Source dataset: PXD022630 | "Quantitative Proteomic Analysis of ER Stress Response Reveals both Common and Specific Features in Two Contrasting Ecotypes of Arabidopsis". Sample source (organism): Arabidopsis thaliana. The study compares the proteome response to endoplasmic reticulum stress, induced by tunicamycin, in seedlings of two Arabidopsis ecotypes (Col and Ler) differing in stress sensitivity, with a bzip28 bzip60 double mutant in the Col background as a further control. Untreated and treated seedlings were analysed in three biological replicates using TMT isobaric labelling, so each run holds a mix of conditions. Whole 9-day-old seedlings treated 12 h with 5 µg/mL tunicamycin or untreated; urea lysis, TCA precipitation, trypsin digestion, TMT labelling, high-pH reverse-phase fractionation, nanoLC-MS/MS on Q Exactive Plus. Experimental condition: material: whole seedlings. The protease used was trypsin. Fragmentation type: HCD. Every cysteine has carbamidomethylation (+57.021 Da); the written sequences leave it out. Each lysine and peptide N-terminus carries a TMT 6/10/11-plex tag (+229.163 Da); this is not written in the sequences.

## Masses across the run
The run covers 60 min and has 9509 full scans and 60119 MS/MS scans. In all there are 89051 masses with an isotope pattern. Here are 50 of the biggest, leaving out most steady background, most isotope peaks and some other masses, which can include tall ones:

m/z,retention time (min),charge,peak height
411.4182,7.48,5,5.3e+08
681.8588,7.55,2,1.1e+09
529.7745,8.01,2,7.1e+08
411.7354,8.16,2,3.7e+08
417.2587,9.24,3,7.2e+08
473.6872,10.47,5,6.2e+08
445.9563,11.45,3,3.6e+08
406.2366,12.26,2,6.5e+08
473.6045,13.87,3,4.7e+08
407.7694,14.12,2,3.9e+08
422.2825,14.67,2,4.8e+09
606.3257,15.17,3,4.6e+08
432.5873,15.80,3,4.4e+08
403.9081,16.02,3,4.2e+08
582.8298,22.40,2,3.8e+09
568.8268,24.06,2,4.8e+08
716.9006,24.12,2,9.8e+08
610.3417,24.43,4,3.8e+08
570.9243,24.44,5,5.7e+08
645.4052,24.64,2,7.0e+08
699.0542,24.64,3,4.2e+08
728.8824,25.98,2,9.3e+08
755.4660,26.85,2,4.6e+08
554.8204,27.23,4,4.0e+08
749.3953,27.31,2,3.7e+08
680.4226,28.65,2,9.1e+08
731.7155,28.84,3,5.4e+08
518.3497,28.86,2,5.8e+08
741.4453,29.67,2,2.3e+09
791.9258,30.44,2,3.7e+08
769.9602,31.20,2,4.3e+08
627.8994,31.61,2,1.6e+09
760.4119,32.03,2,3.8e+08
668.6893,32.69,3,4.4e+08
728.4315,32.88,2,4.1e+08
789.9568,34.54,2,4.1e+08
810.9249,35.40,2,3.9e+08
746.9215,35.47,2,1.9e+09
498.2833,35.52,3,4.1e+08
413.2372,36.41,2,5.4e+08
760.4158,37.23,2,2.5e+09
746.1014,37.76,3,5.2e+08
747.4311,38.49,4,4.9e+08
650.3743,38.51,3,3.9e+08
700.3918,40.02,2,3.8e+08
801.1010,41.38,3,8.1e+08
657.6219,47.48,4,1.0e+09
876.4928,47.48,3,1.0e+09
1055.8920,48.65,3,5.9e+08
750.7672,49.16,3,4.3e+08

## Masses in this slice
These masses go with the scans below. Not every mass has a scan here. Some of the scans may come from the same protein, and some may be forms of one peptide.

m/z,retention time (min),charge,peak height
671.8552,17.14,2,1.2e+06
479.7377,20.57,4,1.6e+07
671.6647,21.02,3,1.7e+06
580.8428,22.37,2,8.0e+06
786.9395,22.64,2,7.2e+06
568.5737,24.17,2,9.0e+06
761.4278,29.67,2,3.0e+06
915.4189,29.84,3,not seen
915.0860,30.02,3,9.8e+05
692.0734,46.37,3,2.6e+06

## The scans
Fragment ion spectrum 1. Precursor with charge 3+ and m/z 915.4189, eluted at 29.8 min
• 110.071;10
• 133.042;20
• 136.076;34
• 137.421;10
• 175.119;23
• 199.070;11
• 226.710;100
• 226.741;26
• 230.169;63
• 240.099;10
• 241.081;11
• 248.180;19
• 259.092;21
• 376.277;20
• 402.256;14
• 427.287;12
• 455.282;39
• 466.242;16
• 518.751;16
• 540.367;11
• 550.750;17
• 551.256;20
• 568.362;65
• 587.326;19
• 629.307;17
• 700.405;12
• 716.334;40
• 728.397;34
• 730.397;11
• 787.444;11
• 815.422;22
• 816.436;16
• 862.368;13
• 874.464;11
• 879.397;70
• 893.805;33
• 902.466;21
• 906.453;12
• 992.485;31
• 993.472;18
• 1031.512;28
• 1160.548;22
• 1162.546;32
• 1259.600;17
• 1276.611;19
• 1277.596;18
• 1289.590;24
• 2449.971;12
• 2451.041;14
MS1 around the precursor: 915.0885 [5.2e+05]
Fragment assignments:
175.119 y(1) +R
466.242 y(3) +QY
629.307 y(4) +Y
716.334 y(5) +S
879.397 y(6) +Y
992.485 y(7) +I
455.282 b(3) +GPA
568.362 b(4) +I
728.397 b(5) +C
815.422 b(6) +S
902.466 b(7) +S
1031.512 b(8) +E
1160.548 b(9) +E
1289.590 b(10) +E
862.368 y(6)-NH3
1162.546 y(9)-CH4SO
1276.611 y(10)-CH4SO
427.287 a(3)
540.367 a(4)
700.405 a(5)
787.444 a(6)
874.464 a(7)
241.081 int. EE-H2O
259.092 int. EE
133.042 imm. C(cam)
136.076 imm. Y
230.169 whole tag
816.436 b(6) isotope
993.472 y(7) isotope
1277.596 y(10)-CH4SO isotope
Proposed sequence: GPAICSSEEELNSM(+15.99)IYSYQYR picked at isotope +2
How sure: 0.55
Also possible: GPAICSSEEELN(+0.98)SM(+15.99)IYSYQYR picked at isotope +1 [0.40]
The 1 Da shift has two readings: isotope or deamidation.
Source protein: Proton pump-interactor 1 (PPI1, O23144)

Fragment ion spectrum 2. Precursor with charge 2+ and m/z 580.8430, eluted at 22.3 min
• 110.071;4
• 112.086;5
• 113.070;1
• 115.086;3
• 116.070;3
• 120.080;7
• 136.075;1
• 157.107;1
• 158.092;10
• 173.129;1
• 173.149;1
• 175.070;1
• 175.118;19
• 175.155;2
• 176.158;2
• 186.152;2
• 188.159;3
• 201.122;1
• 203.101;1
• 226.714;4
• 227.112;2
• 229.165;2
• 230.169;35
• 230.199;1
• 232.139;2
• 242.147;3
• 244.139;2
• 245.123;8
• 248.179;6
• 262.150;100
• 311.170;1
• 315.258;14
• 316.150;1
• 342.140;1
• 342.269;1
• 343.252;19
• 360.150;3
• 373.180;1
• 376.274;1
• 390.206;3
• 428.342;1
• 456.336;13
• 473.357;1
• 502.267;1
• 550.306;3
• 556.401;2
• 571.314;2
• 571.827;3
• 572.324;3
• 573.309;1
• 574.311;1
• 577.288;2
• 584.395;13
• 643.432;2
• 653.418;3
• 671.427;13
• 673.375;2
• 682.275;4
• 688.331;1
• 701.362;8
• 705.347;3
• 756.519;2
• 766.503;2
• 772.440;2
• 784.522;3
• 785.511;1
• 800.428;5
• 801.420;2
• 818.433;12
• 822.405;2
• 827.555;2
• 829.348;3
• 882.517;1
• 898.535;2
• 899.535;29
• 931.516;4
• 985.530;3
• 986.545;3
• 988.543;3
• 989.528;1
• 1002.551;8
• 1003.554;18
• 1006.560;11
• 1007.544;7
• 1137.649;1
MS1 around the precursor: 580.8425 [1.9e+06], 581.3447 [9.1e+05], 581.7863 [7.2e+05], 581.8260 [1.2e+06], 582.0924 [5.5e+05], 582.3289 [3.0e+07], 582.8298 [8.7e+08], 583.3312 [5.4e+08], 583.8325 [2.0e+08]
Fragment assignments:
175.118 y(1) +R
262.150 y(2) +S
577.288 y(5) +SLD
705.347 y(6) +Q
818.433 y(7) +L
343.252 b(1) +I
456.336 b(2) +L
584.395 b(3) +Q
671.427 b(4) +S
899.535 b(6) +LD
157.107 y(1)-H2O
158.092 y(1)-NH3
244.139 y(2)-H2O
245.123 y(2)-NH3
360.150 y(3)-NH3
800.428 y(7)-H2O
653.418 b(4)-H2O
766.503 b(5)-H2O
882.517 b(6)-NH3
315.258 a(1)
428.342 a(2)
556.401 a(3)
643.432 a(4)
572.324 precursor-NH3++
173.129 int. SL-CO
201.122 int. SL
242.147 int. LQ
316.150 int. SLD
112.086 imm. R-NH3
230.169 whole tag
801.420 y(7)-H2O isotope
Proposed sequence: ILQSLDSR
How sure: 0.99
Source protein: Proton pump-interactor 1 (PPI1, O23144)

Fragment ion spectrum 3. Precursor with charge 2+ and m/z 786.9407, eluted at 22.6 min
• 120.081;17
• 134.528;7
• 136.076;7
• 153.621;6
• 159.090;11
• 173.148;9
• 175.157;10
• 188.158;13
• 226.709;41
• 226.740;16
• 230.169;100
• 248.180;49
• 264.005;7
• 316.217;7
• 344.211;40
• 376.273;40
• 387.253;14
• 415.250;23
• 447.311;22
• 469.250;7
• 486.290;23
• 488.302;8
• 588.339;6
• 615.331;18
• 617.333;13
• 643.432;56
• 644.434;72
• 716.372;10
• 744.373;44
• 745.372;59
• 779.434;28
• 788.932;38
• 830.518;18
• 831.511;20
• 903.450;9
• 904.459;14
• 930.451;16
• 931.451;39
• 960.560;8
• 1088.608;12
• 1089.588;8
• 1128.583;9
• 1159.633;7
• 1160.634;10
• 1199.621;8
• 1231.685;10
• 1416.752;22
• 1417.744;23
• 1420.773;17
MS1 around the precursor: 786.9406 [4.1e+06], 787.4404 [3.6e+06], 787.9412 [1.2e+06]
Fragment assignments:
376.273 y(1) +K
447.311 y(2) +A
643.432 y(4) +PV
344.211 b(1) +N
415.250 b(2) +A
486.290 b(3) +A
615.331 b(4) +E
744.373 b(5) +E
930.451 b(6) +W
316.217 a(1)
387.253 a(2)
716.372 a(5)
159.090 imm. W
230.169 whole tag
Proposed sequence: NAAEEWPVAK
How sure: 0.99
Source protein: Proton pump-interactor 1 (PPI1, O23144)

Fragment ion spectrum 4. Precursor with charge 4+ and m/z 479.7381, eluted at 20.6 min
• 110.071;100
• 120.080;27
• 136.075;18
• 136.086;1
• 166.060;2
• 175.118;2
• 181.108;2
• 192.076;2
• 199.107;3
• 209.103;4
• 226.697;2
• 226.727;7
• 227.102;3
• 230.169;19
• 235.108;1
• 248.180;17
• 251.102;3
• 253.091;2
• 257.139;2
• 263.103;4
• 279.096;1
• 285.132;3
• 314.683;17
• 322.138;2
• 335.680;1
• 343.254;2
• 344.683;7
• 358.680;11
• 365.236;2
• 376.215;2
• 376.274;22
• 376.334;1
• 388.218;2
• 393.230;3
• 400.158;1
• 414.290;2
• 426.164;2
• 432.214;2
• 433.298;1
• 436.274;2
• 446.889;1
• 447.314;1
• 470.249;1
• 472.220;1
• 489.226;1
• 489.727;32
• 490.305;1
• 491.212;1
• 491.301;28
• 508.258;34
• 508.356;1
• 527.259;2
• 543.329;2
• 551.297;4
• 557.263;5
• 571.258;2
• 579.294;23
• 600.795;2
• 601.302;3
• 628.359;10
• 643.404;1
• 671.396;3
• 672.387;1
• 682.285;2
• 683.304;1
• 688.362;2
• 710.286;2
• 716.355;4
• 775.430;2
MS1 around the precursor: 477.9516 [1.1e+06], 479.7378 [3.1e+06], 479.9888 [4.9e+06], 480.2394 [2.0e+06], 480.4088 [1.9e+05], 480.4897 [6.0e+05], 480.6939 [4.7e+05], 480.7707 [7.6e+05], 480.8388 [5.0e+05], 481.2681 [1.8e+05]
Fragment assignments:
376.274 y(1) +K
491.301 y(2) +D
628.359 y(3) +H
314.683 y(3)++
775.430 y(4) +F
388.218 y(4)++
527.259 y(6)++ +DY
600.795 y(7)++ +F
393.230 b(1) +Y
508.258 b(2) +D
579.294 b(3) +A
716.355 b(4) +H
358.680 b(4)++
432.214 b(5)++ +F
489.727 b(6)++ +D
571.258 b(7)++ +Y
365.236 a(1)
551.297 a(3)
688.362 a(4)
181.108 int. AH-CO
209.103 int. AH
235.108 int. FD-CO
251.102 int. DY-CO
253.091 int. HD
257.139 int. HF-CO
263.103 int. FD
279.096 int. DY
285.132 int. HF
400.158 int. HFD
426.164 int. FDY
110.071 imm. H
120.080 imm. F
136.075 imm. Y
230.169 whole tag
601.302 y(7)++ isotope
Proposed sequence: YDAHFDYFHDK
How sure: 0.99
Source protein: Probable prolyl 4-hydroxylase 4 (P4H4, Q8LAN3) (or a close relative)

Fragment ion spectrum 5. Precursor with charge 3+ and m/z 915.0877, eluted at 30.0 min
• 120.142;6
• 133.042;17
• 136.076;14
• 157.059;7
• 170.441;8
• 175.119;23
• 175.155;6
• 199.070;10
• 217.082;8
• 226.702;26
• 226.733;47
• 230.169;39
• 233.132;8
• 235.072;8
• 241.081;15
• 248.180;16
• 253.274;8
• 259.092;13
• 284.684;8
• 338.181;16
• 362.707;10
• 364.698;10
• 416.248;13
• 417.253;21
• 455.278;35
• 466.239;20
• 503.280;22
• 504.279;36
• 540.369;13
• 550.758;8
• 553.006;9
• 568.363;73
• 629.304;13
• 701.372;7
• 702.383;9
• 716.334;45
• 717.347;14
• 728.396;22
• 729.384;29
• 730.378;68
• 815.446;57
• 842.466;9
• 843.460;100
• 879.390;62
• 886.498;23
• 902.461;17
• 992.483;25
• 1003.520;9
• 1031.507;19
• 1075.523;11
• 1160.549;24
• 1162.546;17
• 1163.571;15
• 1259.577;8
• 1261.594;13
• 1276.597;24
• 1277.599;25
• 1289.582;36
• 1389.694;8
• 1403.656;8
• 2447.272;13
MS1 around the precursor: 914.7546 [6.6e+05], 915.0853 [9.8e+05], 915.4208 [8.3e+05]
Fragment assignments:
175.119 y(1) +R
338.181 y(2) +Y
466.239 y(3) +Q
629.304 y(4) +Y
716.334 y(5) +S
879.390 y(6) +Y
992.483 y(7) +I
455.278 b(3) +GPA
568.363 b(4) +I
728.396 b(5) +C
902.461 b(7) +SS
1031.507 b(8) +E
1160.549 b(9) +E
1289.582 b(10) +E
1075.523 y(8)-CH4SO
1162.546 y(9)-CH4SO
1276.597 y(10)-CH4SO
1389.694 y(11)-CH4SO
540.369 a(4)
1261.594 a(10)
133.042 imm. C(cam)
136.076 imm. Y
230.169 whole tag
717.347 y(5) isotope
1277.599 y(10)-CH4SO isotope
Proposed sequence: GPAICSSEEELNSM(+15.99)IYSYQYR picked at isotope +1
How sure: 0.98
Source protein: Proton pump-interactor 1 (PPI1, O23144)

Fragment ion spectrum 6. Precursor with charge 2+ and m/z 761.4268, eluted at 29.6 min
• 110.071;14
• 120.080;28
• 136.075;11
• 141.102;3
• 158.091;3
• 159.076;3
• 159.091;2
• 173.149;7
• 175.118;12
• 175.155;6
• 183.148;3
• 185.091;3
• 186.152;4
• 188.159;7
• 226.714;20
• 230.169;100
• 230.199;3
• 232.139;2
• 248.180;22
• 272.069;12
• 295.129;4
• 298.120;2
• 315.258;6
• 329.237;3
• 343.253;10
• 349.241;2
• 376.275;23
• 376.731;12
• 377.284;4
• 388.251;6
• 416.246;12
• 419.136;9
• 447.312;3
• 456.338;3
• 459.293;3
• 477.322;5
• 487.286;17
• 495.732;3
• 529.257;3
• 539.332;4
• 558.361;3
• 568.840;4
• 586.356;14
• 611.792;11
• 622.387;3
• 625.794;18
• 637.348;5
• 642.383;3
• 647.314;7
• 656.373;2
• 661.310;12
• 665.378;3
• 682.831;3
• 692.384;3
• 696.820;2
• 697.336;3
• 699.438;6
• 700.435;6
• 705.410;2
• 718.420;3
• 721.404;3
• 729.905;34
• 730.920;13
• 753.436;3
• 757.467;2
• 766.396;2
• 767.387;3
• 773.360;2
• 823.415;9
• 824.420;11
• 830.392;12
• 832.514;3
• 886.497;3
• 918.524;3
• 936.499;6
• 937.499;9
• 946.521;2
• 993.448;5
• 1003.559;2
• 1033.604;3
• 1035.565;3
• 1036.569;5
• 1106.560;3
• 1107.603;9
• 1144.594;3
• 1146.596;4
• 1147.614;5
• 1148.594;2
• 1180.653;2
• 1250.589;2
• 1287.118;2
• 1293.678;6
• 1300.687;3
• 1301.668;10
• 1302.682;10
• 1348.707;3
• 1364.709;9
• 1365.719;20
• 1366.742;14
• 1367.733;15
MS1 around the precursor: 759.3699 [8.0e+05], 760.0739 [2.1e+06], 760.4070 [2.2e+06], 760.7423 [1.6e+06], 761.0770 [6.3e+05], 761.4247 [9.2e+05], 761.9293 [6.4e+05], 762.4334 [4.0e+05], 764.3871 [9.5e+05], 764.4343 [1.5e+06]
Fragment assignments:
376.275 y(1) +K
477.322 y(2) +T
637.348 y(3) +C
766.396 y(4) +E
823.415 y(5) +G
936.499 y(6) +L
1035.565 y(7) +V
416.246 b(1) +W
487.286 b(2) +A
586.356 b(3) +V
699.438 b(4) +L
388.251 a(1)
459.293 a(2)
558.361 a(3)
159.091 imm. W
230.169 whole tag
377.284 y(1) isotope
Proposed sequence: WAVLGECTK
How sure: 0.99
Source protein: Probable prolyl 4-hydroxylase 4 (P4H4, Q8LAN3)

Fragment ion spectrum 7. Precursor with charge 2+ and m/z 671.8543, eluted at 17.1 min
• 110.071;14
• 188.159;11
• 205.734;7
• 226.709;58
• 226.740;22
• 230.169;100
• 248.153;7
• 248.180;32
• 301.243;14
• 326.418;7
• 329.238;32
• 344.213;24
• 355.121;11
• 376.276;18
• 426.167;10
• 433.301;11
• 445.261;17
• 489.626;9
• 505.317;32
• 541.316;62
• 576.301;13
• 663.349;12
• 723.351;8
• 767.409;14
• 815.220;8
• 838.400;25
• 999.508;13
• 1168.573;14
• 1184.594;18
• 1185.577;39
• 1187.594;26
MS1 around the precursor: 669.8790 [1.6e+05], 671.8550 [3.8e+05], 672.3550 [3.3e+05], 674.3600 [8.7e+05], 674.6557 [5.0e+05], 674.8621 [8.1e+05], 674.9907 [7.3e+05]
Fragment assignments:
376.276 y(1) +K
505.317 y(2) +E
767.409 y(4) +FD
999.508 y(6) +TM
344.213 b(1) +N
445.261 b(2) +T
576.301 b(3) +M
838.400 b(5) +FD
663.349 precursor-NH3++
230.169 whole tag
Proposed sequence: NTMFDEK
How sure: 0.99
Source protein: Proton pump-interactor 1 (PPI1, O23144)

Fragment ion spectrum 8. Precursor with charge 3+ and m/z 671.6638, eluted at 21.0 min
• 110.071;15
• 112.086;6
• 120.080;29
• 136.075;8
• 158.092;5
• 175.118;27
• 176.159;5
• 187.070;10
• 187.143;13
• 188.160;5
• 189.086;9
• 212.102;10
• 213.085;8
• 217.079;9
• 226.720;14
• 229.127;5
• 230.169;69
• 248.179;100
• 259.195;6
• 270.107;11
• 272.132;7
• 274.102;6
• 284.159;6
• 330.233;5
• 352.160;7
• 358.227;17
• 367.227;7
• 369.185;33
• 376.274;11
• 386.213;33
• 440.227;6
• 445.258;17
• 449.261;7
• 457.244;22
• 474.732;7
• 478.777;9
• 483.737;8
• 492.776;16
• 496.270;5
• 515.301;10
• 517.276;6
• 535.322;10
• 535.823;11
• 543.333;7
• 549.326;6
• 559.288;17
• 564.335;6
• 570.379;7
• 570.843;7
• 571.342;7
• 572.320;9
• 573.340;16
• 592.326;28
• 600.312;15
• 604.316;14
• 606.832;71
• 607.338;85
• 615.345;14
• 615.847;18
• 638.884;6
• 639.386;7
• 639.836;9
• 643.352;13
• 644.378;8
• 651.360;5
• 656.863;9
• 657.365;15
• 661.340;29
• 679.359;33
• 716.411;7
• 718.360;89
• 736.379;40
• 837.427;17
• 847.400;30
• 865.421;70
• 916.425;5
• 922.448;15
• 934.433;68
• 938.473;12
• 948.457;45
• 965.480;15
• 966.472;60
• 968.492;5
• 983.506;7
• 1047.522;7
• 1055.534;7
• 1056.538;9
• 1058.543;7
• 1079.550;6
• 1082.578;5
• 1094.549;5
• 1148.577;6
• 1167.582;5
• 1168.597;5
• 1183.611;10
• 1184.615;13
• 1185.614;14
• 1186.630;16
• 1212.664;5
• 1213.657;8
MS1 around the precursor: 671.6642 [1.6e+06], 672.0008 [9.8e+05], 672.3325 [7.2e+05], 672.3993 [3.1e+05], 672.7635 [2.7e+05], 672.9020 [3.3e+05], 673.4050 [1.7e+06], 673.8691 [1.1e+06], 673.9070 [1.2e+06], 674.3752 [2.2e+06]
Fragment assignments:
175.118 y(1) +R
615.345 y(4) +RFH
358.227 b(1) +Q
445.258 b(2) +S
948.457 b(6)
158.092 y(1)-NH3
330.233 a(1)
110.071 imm. H
112.086 imm. R-NH3
120.080 imm. F
230.169 whole tag
Proposed sequence: QSCLETSSEFRFHR
How sure: 0.90
Source protein: Cold-regulated protein 28 (COR28, Q8L983)

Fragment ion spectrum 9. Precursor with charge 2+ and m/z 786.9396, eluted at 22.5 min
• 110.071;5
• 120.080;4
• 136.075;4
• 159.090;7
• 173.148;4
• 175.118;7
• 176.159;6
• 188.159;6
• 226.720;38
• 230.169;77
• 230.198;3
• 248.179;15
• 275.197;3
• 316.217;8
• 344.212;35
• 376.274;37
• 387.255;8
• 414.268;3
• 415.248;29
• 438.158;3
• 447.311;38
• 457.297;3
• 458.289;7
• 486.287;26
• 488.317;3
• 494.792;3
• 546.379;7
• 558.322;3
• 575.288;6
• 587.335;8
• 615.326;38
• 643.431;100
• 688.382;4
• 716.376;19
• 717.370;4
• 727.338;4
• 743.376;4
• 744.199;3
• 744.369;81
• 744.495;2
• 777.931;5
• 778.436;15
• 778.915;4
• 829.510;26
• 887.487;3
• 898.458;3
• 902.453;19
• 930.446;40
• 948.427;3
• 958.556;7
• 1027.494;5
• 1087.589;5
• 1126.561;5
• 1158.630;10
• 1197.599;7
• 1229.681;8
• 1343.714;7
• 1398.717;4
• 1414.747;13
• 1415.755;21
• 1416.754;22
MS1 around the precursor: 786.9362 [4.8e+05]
The same precursor as scan 3 and at about the same time. The peaks in common include scan 3's b(2), b(3), b(4), b(5), b(6), y(1), y(2) and y(4).
Fragment assignments:
376.274 y(1) +K
447.311 y(2) +A
546.379 y(3) +V
643.431 y(4) +P
829.510 y(5) +W
958.556 y(6) +E
1087.589 y(7) +E
1158.630 y(8) +A
344.212 b(1) +N
415.248 b(2) +A
486.287 b(3) +A
615.326 b(4) +E
744.369 b(5) +E
930.446 b(6) +W
1027.494 b(7) +P
1126.561 b(8) +V
1197.599 b(9) +A
727.338 b(5)-NH3
316.217 a(1)
387.255 a(2)
458.289 a(3)
587.335 a(4)
716.376 a(5)
902.453 a(6)
777.931 precursor-H2O++
159.090 imm. W
230.169 whole tag
717.370 a(5) isotope
Proposed sequence: NAAEEWPVAK
How sure: 0.99
Source protein: Proton pump-interactor 1 (PPI1, O23144)

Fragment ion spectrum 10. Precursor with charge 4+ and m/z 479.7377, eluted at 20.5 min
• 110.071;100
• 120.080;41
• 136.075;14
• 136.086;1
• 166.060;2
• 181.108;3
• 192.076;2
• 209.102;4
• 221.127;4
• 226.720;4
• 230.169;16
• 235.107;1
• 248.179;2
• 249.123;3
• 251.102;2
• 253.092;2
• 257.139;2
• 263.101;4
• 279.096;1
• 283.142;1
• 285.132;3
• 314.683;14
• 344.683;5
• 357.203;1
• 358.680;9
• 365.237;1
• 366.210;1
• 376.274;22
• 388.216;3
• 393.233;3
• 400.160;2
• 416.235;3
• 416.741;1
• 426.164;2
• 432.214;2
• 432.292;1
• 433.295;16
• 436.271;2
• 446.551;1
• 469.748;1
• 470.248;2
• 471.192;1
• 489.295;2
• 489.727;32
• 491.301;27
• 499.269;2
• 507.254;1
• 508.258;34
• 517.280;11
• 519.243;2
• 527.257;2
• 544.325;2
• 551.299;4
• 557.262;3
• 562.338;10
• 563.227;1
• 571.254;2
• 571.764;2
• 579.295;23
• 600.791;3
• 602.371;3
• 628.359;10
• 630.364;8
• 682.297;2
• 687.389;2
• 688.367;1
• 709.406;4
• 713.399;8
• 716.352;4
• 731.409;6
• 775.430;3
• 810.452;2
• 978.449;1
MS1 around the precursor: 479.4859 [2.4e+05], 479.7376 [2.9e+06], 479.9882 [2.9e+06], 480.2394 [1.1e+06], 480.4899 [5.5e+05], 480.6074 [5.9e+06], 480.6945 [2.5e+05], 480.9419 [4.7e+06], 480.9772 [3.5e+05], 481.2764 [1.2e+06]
The same precursor as scan 4 and at about the same time. Recurring here: that scan's y(1), y(2), y(3), y(3)++, y(4), y(4)++, y(6)++ and y(7)++.
Fragment assignments:
376.274 y(1) +K
491.301 y(2) +D
628.359 y(3) +H
314.683 y(3)++
775.430 y(4) +F
388.216 y(4)++
469.748 y(5)++ +Y
527.257 y(6)++ +D
600.791 y(7)++ +F
446.551 y(8)+++ +H
393.233 b(1) +Y
508.258 b(2) +D
579.295 b(3) +A
716.352 b(4) +H
358.680 b(4)++
432.214 b(5)++ +F
978.449 b(6) +D
489.727 b(6)++
571.254 b(7)++ +Y
365.237 a(1)
551.299 a(3)
688.367 a(4)
181.108 int. AH-CO
209.102 int. AH
235.107 int. FD-CO
251.102 int. DY-CO
253.092 int. HD
257.139 int. HF-CO
263.101 int. FD
279.096 int. DY
285.132 int. HF
400.160 int. HFD
426.164 int. FDY
471.192 int. DAHF
563.227 int. HFDY
110.071 imm. H
120.080 imm. F
136.075 imm. Y
230.169 whole tag
470.248 y(5)++ isotope
571.764 b(7)++ isotope
Proposed sequence: YDAHFDYFHDK
How sure: 0.99
Source protein: Probable prolyl 4-hydroxylase 4 (P4H4, Q8LAN3) (or a close relative)

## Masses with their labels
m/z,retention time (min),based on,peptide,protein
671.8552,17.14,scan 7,NTMFDEK,PPI1
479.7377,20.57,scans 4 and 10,YDAHFDYFHDK,P4H4 (or a close relative)
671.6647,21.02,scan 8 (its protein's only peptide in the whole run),QSCLETSSEFRFHR,COR28 (rests on one peptide)
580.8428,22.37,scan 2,ILQSLDSR,PPI1
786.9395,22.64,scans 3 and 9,NAAEEWPVAK,PPI1
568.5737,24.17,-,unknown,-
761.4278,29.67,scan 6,WAVLGECTK,P4H4
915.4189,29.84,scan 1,GPAICSSEEELNSM(+15.99)IYSYQYR picked at isotope +2 (uncertain),PPI1
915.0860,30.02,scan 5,GPAICSSEEELNSM(+15.99)IYSYQYR picked at isotope +1,PPI1
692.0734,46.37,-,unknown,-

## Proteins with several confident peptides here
- Scans 1, 2, 3, 5, 7 and 9: 4 peptides of Proton pump-interactor 1 (PPI1, O23144). These scans cover residues 65-74, 142-148, 172-192 and 365-372 of its 612 residues.
- Scans 4, 6 and 10: 2 peptides of Probable prolyl 4-hydroxylase 4 (P4H4, Q8LAN3). These scans cover residues 135-145 and 268-276 of its 298 residues. 1 of the peptides could also come from a close relative.